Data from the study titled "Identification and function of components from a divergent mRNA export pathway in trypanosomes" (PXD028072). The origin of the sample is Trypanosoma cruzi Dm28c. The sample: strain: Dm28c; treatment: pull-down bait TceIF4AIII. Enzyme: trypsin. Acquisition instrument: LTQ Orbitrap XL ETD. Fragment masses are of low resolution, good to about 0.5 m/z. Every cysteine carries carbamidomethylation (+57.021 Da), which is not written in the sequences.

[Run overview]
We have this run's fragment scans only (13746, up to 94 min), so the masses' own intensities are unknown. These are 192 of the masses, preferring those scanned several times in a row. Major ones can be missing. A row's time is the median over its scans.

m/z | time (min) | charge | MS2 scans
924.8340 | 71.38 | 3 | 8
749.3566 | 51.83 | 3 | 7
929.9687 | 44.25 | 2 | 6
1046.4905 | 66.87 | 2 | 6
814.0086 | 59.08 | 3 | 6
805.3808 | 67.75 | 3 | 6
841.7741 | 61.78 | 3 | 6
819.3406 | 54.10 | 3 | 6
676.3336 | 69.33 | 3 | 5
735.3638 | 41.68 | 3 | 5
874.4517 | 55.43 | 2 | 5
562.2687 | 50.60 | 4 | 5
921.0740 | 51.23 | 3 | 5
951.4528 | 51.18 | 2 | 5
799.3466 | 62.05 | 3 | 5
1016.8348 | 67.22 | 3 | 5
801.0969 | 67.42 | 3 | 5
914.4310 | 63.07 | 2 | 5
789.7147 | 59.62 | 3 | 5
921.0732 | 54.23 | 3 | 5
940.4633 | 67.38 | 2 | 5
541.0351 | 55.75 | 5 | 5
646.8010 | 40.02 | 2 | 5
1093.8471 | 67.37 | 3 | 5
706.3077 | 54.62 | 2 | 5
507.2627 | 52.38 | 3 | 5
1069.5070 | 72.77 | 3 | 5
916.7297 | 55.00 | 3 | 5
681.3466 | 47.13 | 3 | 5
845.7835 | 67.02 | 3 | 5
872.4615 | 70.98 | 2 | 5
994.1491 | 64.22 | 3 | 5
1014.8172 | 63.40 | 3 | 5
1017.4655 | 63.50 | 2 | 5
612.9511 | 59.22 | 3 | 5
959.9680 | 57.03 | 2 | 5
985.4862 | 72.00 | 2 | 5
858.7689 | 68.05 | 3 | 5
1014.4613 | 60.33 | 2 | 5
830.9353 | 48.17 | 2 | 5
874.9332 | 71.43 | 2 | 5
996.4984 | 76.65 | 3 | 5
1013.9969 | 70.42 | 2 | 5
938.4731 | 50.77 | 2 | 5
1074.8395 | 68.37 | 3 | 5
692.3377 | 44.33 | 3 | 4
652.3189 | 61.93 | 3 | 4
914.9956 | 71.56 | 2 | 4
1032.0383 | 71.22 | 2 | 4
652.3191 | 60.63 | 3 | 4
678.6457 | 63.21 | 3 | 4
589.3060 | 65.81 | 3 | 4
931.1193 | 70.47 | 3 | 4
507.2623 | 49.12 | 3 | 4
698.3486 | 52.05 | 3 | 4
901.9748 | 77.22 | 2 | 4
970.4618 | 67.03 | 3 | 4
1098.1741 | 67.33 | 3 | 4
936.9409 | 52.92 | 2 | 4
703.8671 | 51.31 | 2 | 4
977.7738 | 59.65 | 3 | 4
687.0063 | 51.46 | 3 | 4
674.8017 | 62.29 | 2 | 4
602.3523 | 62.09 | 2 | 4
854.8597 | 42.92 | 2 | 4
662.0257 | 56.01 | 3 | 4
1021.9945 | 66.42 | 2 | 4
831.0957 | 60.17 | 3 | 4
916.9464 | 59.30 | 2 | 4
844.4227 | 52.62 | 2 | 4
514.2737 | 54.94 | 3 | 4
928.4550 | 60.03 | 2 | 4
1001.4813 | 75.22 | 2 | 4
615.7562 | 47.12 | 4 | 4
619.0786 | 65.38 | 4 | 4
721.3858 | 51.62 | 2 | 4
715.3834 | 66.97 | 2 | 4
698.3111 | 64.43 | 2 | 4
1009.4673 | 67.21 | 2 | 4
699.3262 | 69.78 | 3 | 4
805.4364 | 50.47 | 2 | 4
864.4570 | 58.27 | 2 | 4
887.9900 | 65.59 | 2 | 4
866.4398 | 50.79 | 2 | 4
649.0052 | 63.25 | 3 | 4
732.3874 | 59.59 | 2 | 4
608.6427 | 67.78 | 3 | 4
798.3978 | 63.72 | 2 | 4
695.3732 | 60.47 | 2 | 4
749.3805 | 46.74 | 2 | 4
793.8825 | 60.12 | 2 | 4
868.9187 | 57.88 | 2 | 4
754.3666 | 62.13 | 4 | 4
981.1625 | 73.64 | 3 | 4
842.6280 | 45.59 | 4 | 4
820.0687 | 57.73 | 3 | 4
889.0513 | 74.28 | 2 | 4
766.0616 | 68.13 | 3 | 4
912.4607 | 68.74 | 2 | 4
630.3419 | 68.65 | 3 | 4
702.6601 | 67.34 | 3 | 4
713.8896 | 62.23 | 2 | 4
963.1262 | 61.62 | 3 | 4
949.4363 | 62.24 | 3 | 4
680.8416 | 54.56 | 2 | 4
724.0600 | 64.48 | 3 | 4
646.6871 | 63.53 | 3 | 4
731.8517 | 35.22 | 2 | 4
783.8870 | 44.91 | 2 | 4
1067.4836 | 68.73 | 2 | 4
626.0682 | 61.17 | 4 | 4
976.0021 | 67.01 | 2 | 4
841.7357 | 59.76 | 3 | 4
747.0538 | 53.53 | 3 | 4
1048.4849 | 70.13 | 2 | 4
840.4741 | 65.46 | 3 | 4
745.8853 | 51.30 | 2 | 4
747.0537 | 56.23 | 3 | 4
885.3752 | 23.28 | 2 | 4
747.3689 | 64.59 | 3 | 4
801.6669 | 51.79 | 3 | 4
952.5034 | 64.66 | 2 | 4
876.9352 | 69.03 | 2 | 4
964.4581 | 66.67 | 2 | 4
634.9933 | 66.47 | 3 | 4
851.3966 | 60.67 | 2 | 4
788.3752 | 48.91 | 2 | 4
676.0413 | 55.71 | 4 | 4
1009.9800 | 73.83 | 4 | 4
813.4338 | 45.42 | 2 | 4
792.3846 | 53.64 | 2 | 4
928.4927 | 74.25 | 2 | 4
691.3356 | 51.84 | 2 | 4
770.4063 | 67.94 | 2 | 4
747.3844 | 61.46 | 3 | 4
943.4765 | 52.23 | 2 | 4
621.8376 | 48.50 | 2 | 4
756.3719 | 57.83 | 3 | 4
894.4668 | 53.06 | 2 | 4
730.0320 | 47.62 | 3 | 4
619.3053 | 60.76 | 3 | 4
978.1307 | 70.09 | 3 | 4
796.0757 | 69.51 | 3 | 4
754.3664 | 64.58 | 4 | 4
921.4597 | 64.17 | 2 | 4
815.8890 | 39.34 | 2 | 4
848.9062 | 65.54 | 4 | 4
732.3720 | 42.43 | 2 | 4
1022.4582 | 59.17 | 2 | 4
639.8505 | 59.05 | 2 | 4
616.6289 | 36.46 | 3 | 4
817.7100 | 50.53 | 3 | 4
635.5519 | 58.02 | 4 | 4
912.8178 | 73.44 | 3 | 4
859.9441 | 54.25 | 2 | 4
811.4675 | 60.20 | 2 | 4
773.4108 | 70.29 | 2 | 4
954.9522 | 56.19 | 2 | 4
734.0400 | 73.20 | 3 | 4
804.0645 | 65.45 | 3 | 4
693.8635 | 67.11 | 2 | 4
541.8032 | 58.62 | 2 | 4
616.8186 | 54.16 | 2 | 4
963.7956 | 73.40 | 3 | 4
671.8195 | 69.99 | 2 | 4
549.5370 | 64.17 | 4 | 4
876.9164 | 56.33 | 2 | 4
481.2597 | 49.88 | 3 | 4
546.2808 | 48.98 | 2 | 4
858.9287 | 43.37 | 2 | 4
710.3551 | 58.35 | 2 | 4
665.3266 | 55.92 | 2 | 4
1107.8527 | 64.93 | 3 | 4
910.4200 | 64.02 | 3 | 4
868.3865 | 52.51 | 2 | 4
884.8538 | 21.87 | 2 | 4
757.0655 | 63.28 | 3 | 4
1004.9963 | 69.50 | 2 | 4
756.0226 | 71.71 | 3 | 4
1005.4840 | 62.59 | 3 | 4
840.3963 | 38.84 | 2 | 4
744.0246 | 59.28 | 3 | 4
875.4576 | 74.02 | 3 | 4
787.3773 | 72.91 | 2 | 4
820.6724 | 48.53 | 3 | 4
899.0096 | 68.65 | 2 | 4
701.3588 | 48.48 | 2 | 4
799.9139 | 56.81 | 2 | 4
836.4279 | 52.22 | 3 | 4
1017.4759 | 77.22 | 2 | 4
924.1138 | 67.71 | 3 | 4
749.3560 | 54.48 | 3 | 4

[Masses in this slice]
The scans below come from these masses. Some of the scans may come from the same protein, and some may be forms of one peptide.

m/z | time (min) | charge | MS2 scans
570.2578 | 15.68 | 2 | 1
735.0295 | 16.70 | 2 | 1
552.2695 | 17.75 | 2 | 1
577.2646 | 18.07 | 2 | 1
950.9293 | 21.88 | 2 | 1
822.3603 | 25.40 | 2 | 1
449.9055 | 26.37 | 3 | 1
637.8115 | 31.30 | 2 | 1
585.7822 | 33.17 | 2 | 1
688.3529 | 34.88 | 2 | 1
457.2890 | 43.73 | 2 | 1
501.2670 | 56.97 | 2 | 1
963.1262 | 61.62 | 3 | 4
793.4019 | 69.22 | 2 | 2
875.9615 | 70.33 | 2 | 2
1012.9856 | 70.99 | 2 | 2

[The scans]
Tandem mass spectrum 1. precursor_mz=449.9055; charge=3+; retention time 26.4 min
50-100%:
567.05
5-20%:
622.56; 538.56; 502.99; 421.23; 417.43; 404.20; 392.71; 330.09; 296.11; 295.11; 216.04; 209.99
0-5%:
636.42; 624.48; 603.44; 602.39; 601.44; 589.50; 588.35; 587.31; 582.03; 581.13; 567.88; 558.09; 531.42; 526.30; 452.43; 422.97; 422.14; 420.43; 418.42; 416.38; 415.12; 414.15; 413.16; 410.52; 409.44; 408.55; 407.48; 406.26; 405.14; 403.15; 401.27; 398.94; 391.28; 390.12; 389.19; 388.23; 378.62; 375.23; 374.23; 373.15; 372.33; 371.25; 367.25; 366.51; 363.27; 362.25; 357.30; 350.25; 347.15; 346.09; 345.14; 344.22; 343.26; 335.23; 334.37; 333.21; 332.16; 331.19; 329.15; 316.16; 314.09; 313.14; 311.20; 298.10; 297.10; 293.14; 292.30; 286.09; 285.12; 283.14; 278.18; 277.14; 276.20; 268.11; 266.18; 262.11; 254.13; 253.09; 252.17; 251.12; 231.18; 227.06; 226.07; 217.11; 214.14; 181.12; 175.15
Labelled peaks: 216.04: b(2)+; 502.99: y(9)++; 567.05: y(11)++; 602.39: y(5)+; 603.44: y(5)+ M+1
Matches:
  SQGATFGPVKAER, 0.99
From: Putative elongation factor 1-gamma (EF-1-gamma) (C3747_496g8, A0A2V2UY31)

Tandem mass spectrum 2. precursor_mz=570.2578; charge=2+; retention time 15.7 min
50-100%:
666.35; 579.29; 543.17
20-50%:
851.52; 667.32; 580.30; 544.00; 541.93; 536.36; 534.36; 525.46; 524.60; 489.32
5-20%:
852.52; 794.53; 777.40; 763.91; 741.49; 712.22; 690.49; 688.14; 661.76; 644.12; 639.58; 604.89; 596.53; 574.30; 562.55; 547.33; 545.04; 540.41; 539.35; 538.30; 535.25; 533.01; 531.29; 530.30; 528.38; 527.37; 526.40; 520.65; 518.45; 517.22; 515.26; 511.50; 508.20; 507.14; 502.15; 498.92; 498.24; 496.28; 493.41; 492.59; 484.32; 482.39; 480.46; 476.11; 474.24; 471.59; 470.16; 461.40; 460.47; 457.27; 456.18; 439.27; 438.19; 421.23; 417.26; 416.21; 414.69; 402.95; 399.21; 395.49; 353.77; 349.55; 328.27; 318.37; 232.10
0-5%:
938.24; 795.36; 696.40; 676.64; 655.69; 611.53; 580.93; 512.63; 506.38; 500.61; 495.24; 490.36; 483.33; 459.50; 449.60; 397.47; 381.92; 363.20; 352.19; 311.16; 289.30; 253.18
Labelled peaks: 232.10: y(2)+; 289.30: b(4)+; 328.27: b(5)-H2O+; 456.18: b(6)-H2O+; 474.24: b(6)+; 482.39: y(4)+; 483.33: y(4)+ M+1; 541.93: y(11)++; 543.17: b(7)-H2O+; 579.29: y(5)+; 580.30: y(5)+ M+1; 666.35: y(6)+; 667.32: y(6)+ M+1; 777.40: y(7)-NH3+; 794.53: y(7)+; 795.36: y(7)+ M+1; 851.52: y(8)+; 852.52: y(8)+ M+1
Matches:
  GSGSGQSPSYGR, 0.99
From: Hornerin (HRNR, Q86YZ3, Homo sapiens), a common contaminant

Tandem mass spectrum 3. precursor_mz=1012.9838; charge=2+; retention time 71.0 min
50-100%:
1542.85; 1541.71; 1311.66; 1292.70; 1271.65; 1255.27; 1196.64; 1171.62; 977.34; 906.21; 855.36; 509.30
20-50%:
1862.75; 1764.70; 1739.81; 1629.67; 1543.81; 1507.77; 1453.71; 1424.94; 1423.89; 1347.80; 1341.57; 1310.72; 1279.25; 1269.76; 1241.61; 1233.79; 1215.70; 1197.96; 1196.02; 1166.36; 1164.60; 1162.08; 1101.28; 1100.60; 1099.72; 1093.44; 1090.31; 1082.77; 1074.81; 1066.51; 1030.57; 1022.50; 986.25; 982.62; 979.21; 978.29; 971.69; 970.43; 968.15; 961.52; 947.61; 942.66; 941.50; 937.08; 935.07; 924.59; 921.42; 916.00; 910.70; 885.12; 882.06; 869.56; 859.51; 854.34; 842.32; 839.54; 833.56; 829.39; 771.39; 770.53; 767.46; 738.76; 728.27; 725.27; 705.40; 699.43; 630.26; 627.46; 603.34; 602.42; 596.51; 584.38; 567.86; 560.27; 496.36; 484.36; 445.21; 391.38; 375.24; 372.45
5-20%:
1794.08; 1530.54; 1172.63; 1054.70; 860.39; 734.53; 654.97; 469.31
Labelled peaks: nothing assigned
Matches: no reliable match

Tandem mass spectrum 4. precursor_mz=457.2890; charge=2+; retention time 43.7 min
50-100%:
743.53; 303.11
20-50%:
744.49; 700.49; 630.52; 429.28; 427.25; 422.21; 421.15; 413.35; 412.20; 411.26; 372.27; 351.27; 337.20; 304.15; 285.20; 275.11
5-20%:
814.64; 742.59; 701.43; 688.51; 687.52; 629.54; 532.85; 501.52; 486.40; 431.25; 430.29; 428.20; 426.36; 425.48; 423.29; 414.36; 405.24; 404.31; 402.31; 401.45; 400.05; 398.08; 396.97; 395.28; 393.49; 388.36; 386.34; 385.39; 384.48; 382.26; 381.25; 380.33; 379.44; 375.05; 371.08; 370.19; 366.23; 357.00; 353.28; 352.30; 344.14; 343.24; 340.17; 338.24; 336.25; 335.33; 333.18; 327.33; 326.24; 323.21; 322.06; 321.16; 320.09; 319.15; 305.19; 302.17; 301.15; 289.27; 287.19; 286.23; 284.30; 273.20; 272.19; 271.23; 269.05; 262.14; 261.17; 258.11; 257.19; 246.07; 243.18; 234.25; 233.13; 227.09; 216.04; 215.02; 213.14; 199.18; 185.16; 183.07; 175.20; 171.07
Labelled peaks: 171.07: b(2)+; 257.19: y(2)-H2O+; 275.11: y(2)+; 284.30: b(3)+; 388.36: y(3)+; 395.28: b(4)-H2O+; 413.35: b(4)+; 414.36: b(4)+ M+1; 501.52: y(4)+; 630.52: y(5)+; 743.53: y(6)+; 744.49: y(6)+ M+1; 814.64: y(7)+
Matches:
  VALEILQK, 0.90
From: Uncharacterized protein (TCDM_08028, V5BD50)

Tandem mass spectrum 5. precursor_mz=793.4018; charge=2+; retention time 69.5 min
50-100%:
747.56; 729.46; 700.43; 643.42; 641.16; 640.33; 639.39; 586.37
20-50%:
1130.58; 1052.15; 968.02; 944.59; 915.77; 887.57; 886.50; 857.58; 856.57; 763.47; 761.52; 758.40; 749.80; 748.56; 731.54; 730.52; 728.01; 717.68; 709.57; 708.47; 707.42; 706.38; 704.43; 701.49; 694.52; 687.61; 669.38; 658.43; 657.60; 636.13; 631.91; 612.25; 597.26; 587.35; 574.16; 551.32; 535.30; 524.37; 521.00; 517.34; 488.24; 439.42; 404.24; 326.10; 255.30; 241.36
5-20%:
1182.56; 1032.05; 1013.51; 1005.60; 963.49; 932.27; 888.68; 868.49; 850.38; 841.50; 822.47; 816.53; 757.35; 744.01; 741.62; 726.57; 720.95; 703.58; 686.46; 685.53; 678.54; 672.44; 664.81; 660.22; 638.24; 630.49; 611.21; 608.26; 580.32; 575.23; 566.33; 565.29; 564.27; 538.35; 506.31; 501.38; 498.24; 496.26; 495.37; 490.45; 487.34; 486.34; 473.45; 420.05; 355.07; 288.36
Labelled peaks: 565.29: y(10)++; 586.37: y(5)+; 643.42: b(5)+; 672.44: y(12)++; 700.43: y(6)+; 701.49: y(6)+ M+1; 856.57: y(8)+; 868.49: b(8)-H2O+; 886.50: b(8)+
Matches:
  [+42.0106]-SLTLWSGVNPENAR, 0.90
From: Putative elongation factor 1-gamma (EF-1-gamma) (C3747_496g8, A0A2V2UY31)

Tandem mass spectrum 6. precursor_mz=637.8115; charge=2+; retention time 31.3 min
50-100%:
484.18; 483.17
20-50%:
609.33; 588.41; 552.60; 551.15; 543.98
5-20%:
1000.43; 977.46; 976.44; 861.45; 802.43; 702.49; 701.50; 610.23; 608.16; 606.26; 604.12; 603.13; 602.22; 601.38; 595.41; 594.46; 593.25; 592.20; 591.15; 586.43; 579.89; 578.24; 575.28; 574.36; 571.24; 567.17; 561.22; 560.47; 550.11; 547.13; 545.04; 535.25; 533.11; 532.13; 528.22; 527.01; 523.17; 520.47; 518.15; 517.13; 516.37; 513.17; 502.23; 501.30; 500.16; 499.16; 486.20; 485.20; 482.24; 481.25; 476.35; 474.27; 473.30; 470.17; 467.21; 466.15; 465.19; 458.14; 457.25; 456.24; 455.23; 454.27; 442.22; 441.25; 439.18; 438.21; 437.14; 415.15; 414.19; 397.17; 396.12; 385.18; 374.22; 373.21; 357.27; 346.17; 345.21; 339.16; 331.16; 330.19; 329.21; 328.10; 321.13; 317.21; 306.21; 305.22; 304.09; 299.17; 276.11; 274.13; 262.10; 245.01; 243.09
Labelled peaks: 299.17: b(3)+; 357.27: y(3)-NH3+; 374.22: y(3)+; 396.12: b(4)-H2O+; 397.17: b(4)-NH3+; 414.19: b(4)+; 455.23: y(4)-H2O+; 456.24: y(4)-NH3+; 457.25: y(4)-NH3+ M+1; 473.30: y(4)+; 543.98: y(9)-H2O++; 574.36: b(5)+; 588.41: y(5)+; 701.50: y(6)+; 802.43: b(7)+; 861.45: y(7)+; 976.44: y(8)+; 977.46: y(8)+ M+1
Matches:
  VAQDCLDVAQR, 0.99
From: Pre-mRNA-splicing factor SYF1 (TCDM_08920, V5ARA5)

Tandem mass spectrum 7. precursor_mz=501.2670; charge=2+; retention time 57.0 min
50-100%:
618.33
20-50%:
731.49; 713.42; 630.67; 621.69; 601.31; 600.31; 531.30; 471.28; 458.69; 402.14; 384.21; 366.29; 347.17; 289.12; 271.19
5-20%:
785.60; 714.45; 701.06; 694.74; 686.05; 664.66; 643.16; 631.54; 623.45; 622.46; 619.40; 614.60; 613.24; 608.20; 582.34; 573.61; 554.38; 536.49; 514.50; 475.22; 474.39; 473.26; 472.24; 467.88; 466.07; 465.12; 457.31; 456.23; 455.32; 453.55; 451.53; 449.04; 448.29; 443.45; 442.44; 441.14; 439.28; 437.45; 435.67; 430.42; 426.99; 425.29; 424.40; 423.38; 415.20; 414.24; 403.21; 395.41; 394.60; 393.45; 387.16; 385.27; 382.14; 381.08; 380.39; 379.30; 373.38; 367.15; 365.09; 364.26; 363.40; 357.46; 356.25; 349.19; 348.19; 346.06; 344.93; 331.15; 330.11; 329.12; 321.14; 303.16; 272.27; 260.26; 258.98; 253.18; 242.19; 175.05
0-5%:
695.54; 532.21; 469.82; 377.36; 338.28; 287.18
Labelled peaks: 175.05: y(1)+; 271.19: y(2)-NH3+; 384.21: y(3)-H2O+; 402.14: y(3)+; 403.21: y(3)+ M+1; 471.28: b(4)+; 472.24: b(4)+ M+1; 531.30: y(4)+; 532.21: y(4)+ M+1; 582.34: b(5)-H2O+; 600.31: b(5)+
Matches:
  EELVENLR, 0.85
  none of these, 0.15
From: Putative kinesin-like protein (C3747_35g240, A0A2V2X2Y0)

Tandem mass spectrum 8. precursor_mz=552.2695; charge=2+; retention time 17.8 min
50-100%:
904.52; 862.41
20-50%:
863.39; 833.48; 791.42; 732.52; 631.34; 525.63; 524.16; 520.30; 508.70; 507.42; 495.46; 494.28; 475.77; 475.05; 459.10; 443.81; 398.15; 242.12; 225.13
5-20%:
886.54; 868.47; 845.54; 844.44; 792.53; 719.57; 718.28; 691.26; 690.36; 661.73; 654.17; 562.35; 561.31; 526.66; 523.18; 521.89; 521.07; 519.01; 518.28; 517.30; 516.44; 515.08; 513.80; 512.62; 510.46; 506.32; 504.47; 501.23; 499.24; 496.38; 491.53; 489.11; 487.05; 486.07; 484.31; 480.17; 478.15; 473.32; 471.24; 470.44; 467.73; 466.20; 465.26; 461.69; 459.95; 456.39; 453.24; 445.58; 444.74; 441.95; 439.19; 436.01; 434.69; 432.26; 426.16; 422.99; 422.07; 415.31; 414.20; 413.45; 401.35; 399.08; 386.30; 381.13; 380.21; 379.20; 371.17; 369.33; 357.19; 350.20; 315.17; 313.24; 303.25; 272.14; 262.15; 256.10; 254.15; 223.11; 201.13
Labelled peaks: 225.13: b(2)-NH3+; 242.12: b(2)+; 303.25: y(2)+; 313.24: b(3)+; 414.20: b(4)+ or y(3)-H2O+; 432.26: y(3)+; 561.31: y(4)+; 690.36: y(5)+; 691.26: y(5)+ M+1; 791.42: y(6)+; 792.53: y(6)+ M+1; 862.41: y(7)+; 863.39: y(7)+ M+1
Matches:
  LQATEEEQR, 0.99
From: DUF7623 domain-containing protein (TCDM_08842, V5BG02)

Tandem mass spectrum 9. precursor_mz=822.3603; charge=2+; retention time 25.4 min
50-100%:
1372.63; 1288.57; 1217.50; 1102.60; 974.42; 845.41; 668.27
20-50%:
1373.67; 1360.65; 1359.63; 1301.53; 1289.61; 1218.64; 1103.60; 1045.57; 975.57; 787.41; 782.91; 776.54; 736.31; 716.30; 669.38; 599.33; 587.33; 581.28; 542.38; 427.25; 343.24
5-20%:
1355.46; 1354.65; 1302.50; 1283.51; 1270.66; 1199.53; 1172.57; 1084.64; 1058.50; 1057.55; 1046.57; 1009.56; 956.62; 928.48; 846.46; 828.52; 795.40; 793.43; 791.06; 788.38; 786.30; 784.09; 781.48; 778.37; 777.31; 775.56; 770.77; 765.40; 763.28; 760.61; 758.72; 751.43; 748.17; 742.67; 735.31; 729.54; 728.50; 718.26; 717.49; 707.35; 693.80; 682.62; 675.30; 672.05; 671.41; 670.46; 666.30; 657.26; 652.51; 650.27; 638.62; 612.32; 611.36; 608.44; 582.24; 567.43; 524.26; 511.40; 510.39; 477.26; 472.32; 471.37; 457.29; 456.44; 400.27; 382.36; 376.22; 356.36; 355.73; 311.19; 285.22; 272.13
Labelled peaks: 272.13: y(2)+; 285.22: b(4)+; 343.24: y(3)+; 356.36: b(5)+; 427.25: b(6)+; 472.32: y(4)+; 524.26: b(7)-H2O+; 542.38: b(7)+; 581.28: b(8)-H2O+; 582.24: b(8)-H2O+ M+1; 587.33: y(5)+; 599.33: b(8)+; 716.30: y(6)+; 717.49: y(6)+ M+1; 751.43: y(15)++; 781.48: b(10)-H2O+; 828.52: y(7)-NH3+; 845.41: y(7)+; 846.46: y(7)+ M+1; 928.48: b(11)+; 974.42: y(8)+; 975.57: y(8)+ M+1; 1045.57: y(9)+; 1046.57: y(9)+ M+1; 1057.55: b(12)+; 1058.50: b(12)+ M+1; 1084.64: y(10)-H2O+; 1102.60: y(10)+; 1103.60: y(10)+ M+1; 1172.57: b(13)+; 1199.53: y(11)-H2O+; 1217.50: y(11)+; 1218.64: y(11)+ M+1; 1270.66: y(12)-H2O+; 1283.51: b(14)-H2O+; 1288.57: y(12)+; 1289.61: y(12)+ M+1; 1301.53: b(14)+; 1302.50: b(14)+ M+1; 1354.65: b(15)-H2O+; 1359.63: y(13)+; 1360.65: y(13)+ M+1; 1372.63: b(15)+; 1373.67: b(15)+ M+1
Matches:
  AAAAAADGAEEEDEAPR, 0.99
From: Putative elongation factor 1-gamma (EF-1-gamma) (C3747_496g8, A0A2V2UY31)

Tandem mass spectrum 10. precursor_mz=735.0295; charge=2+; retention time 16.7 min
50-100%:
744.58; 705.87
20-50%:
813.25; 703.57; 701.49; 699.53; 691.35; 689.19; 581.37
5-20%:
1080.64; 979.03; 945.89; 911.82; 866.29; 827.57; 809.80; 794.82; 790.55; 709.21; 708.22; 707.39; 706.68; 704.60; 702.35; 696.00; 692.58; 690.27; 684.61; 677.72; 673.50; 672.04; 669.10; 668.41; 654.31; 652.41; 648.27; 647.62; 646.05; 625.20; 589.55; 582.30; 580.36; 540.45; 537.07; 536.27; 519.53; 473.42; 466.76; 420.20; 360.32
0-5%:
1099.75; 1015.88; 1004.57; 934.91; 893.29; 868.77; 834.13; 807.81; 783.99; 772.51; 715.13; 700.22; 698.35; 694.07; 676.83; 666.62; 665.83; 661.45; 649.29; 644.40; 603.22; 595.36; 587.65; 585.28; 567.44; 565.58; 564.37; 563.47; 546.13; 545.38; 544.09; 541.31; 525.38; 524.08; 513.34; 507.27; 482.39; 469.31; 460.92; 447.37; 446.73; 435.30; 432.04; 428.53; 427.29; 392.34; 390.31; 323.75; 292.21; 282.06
Labelled peaks: nothing assigned
Matches: not identified

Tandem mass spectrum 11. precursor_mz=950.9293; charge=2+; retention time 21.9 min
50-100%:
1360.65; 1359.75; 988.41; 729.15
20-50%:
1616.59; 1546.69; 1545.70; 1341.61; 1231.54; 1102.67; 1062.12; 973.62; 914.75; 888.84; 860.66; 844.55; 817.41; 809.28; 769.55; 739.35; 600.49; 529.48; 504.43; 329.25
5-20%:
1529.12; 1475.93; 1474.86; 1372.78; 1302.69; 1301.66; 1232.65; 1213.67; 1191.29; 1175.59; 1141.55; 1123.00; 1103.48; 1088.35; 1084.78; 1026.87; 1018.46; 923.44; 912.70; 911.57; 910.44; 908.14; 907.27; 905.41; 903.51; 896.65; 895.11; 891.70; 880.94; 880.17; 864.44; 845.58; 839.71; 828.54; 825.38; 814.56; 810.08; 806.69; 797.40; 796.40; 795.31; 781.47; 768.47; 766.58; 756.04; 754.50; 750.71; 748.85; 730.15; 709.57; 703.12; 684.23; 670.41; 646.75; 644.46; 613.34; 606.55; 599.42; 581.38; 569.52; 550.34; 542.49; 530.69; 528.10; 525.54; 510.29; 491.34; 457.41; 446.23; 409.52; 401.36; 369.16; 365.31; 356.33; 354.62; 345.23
Relative to scan 9, this peptide measures about 257.14 Da heavier. The peaks in common include that scan's b(5)+, b(7)+, b(8)+, b(14)+ and b(15)+. Shifted by that mass: scan 9's y(2)+ to 529.48 (y(4)+ here), y(3)+ to 600.49 (y(5)+ here), y(5)+ to 844.55 (y(7)+ here), y(6)+ to 973.62 (y(8)+ here), y(7)+ to 1102.67 (y(9)+ here).
Labelled peaks: 356.33: b(5)+; 529.48: y(4)+; 542.49: b(7)+; 581.38: b(8)-H2O+; 599.42: b(8)+; 600.49: y(5)+; 670.41: b(9)+; 729.15: y(13)-H2O++; 781.47: b(10)-H2O+; 809.28: y(15)++; 844.55: y(7)+; 845.58: y(7)+ M+1; 880.17: y(17)++; 910.44: b(11)-H2O+; 973.62: y(8)+; 1102.67: y(9)+; 1103.48: y(9)+ M+1; 1213.67: y(10)-H2O+; 1231.54: y(10)+; 1232.65: y(10)+ M+1; 1301.66: b(14)+; 1302.69: y(11)+; 1359.75: y(12)+; 1360.65: y(12)+ M+1; 1372.78: b(15)+; 1474.86: y(13)+; 1475.93: y(13)+ M+1; 1545.70: y(14)+
Matches:
  AAAAAADGAEEEDEAPREK, 0.99
From: Putative elongation factor 1-gamma (EF-1-gamma) (C3747_496g8, A0A2V2UY31)

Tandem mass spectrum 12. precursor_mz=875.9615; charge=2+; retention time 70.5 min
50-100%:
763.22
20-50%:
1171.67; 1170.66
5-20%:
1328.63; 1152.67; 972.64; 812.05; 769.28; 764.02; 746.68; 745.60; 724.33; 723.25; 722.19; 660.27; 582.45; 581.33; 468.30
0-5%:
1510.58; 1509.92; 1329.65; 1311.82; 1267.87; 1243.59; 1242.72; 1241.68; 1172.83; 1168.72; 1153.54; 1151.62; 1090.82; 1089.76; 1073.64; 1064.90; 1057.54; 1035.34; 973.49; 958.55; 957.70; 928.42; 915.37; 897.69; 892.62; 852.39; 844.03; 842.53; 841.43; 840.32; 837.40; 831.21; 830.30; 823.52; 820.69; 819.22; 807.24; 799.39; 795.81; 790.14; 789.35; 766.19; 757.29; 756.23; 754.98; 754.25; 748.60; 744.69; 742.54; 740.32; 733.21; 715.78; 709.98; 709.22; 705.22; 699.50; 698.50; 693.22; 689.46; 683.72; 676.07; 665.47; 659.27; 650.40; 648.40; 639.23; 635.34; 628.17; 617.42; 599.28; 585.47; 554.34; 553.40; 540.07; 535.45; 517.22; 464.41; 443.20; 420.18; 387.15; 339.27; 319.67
Labelled peaks: 553.40: a(6)+; 581.33: b(6)+; 650.40: a(7)+; 689.46: y(5)+; 763.22: y(14)++; 972.64: y(8)+; 973.49: y(8)+ M+1; 1073.64: y(9)+; 1152.67: y(10)-H2O+; 1170.66: y(10)+; 1171.67: y(10)+ M+1; 1241.68: y(11)+; 1242.72: y(11)+ M+1; 1328.63: y(12)+; 1329.65: y(12)+ M+1
Matches:
  LLPVSAPTPADYFFGR, 0.99
From: Uncharacterized protein (TCDM_08028, V5BD50)

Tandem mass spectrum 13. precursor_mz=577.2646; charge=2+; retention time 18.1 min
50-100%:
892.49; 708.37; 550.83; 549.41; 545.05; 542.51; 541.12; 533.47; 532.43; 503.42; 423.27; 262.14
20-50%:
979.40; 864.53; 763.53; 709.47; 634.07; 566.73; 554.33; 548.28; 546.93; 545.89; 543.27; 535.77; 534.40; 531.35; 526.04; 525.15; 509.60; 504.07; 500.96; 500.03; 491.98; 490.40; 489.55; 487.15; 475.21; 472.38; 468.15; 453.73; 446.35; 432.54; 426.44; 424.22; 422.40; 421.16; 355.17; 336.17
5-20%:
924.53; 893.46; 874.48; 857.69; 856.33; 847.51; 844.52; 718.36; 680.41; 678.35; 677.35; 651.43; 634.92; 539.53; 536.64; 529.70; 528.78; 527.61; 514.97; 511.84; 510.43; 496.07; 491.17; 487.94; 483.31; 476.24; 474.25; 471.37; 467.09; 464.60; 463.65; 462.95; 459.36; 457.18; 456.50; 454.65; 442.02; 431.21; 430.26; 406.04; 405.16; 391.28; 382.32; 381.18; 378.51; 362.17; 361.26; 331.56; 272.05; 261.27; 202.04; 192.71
Labelled peaks: 262.14: y(2)+ or a(3)+; 391.28: y(3)+; 446.35: b(4)+; 490.40: b(9)++; 503.42: b(5)+; 554.33: y(4)+; 651.43: y(5)+; 708.37: y(6)+; 709.47: y(6)+ M+1; 763.53: b(7)+; 864.53: y(7)+; 874.48: b(8)-H2O+; 892.49: b(8)+; 893.46: b(8)+ M+1; 979.40: b(9)+
Matches:
  SS[+27.9949]SRGPYESR, 0.65
  [+27.9949]-SSSRGPYESR, 0.10
  S[+27.9949]SSRGPYESR, 0.10
  none of these, 0.15
Positional isomers that this scan does not fully resolve.
From: Hornerin (HRNR, Q86YZ3, Homo sapiens), a common contaminant

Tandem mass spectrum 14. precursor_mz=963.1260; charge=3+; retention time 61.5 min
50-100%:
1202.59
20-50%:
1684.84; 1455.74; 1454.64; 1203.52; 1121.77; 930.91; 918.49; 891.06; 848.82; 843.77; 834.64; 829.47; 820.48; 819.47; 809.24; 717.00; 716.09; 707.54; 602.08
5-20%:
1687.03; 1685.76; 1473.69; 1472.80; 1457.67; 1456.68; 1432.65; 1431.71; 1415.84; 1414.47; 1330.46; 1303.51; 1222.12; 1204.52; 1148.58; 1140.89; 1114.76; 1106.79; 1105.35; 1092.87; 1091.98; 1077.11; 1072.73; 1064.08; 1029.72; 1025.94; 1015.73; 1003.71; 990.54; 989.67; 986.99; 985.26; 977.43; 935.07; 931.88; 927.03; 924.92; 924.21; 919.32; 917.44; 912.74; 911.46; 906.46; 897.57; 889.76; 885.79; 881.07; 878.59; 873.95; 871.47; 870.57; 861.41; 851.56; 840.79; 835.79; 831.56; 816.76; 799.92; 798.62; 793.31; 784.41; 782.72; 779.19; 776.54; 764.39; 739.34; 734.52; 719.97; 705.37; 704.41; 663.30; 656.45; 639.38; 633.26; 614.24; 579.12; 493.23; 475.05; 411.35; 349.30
Labelled peaks: nothing assigned
Matches: no reliable match

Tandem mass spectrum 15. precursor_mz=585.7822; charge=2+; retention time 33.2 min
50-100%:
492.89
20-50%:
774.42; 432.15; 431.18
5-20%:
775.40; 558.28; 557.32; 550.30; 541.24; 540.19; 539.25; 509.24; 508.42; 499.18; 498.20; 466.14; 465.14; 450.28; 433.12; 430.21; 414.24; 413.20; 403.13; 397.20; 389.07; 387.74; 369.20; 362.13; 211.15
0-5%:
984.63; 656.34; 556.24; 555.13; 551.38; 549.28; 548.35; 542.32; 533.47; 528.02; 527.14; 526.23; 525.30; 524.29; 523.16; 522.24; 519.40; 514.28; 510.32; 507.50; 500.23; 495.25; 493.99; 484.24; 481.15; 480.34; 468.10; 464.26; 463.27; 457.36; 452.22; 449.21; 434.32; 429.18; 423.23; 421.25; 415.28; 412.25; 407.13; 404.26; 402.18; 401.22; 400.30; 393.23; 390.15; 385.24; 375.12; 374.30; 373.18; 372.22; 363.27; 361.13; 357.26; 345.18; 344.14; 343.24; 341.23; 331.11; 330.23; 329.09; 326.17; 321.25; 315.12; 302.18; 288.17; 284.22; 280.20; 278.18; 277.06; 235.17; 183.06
Labelled peaks: 284.22: b(3)+; 369.20: a(4)+; 387.74: y(7)++; 397.20: b(4)+; 421.25: y(3)+; 492.89: y(9)++; 557.32: y(10)++; 774.42: y(7)+; 775.40: y(7)+ M+1
Matches:
  GEPLPANAMDR, 0.95
From: Putative elongation factor 1-gamma (EF-1-gamma) (C3747_496g8, A0A2V2UY31)

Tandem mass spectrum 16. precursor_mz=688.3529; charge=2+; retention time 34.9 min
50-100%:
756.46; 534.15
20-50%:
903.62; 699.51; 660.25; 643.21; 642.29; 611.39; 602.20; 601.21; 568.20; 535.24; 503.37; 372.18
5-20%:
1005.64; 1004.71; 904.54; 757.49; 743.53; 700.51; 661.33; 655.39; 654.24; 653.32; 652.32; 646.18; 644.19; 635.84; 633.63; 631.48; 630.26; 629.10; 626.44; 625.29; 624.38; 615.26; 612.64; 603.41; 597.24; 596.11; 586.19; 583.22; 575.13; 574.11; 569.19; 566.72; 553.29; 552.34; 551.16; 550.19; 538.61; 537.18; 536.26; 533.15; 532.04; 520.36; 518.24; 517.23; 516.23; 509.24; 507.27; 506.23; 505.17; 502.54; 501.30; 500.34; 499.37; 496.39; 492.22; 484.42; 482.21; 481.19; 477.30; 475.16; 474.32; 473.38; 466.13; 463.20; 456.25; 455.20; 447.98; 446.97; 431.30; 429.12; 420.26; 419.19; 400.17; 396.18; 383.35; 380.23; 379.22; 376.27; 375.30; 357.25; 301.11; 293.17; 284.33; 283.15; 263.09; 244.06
Labelled peaks: 244.06: b(2)+; 283.15: b(3)-H2O+; 301.11: b(3)+; 357.25: y(3)-H2O+; 372.18: b(4)+; 375.30: y(3)+; 455.20: b(5)-H2O+; 456.25: b(5)-NH3+; 473.38: b(5)+; 503.37: y(4)+; 699.51: y(6)+; 700.51: y(6)+ M+1; 756.46: y(7)+; 757.49: y(7)+ M+1; 903.62: y(8)+; 904.54: y(8)+ M+1; 1004.71: y(9)+; 1005.64: y(9)+ M+1
Matches:
  [+27.9949]-SQGATFGPVKAER, 0.55
  S[+27.9949]QGATFGPVKAER, 0.30
Positional isomers that this scan does not fully resolve.
From: Putative elongation factor 1-gamma (EF-1-gamma) (C3747_496g8, A0A2V2UY31)

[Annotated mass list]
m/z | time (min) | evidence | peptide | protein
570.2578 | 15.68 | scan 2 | GSGSGQSPSYGR | HRNR of Homo sapiens, a contaminant
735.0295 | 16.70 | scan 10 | unassigned | -
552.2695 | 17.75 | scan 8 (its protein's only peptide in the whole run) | LQATEEEQR | DUF7623 domain-containing protein (V5BG02) (rests on one peptide)
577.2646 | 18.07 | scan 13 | SS[+27.9949]SRGPYESR (site uncertain) | HRNR of Homo sapiens, a contaminant
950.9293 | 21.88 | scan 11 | AAAAAADGAEEEDEAPREK | Putative elongation factor 1-gamma (EF-1-gamma) (A0A2V2UY31)
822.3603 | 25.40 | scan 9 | AAAAAADGAEEEDEAPR | Putative elongation factor 1-gamma (EF-1-gamma) (A0A2V2UY31)
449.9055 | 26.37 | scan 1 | SQGATFGPVKAER | Putative elongation factor 1-gamma (EF-1-gamma) (A0A2V2UY31)
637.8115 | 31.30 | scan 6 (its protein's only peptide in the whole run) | VAQDCLDVAQR | Pre-mRNA-splicing factor SYF1 (V5ARA5) (rests on one peptide)
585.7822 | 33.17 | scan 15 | GEPLPANAMDR | Putative elongation factor 1-gamma (EF-1-gamma) (A0A2V2UY31)
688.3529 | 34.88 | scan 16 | [+27.9949]-SQGATFGPVKAER (site uncertain) | Putative elongation factor 1-gamma (EF-1-gamma) (A0A2V2UY31)
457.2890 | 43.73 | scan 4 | VALEILQK | Uncharacterized protein (V5BD50)
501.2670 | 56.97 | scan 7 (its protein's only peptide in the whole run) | EELVENLR | Putative kinesin-like protein (A0A2V2X2Y0) (rests on one peptide)
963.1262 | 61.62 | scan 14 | unassigned | -
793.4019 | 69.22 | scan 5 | [+42.0106]-SLTLWSGVNPENAR | Putative elongation factor 1-gamma (EF-1-gamma) (A0A2V2UY31)
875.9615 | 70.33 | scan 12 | LLPVSAPTPADYFFGR | Uncharacterized protein (V5BD50)
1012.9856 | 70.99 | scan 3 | unassigned | -

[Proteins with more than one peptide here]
- Scans 1, 5, 9, 11, 15 and 16: 5 peptides of Putative elongation factor 1-gamma (EF-1-gamma) (C3747_496g8, A0A2V2UY31). These scans cover residues 2-15, 122-132, 206-218 and 235-253 of its 411 residues.
- Scans 2 and 13: 2 peptides of Hornerin (HRNR, Q86YZ3, Homo sapiens), a common contaminant. These scans cover residues 897-908 and 1268-1277 of its 2850 residues.
- Scans 4 and 12: 2 peptides of Uncharacterized protein (TCDM_08028, V5BD50). These scans cover residues 78-93 and 238-245 of its 513 residues.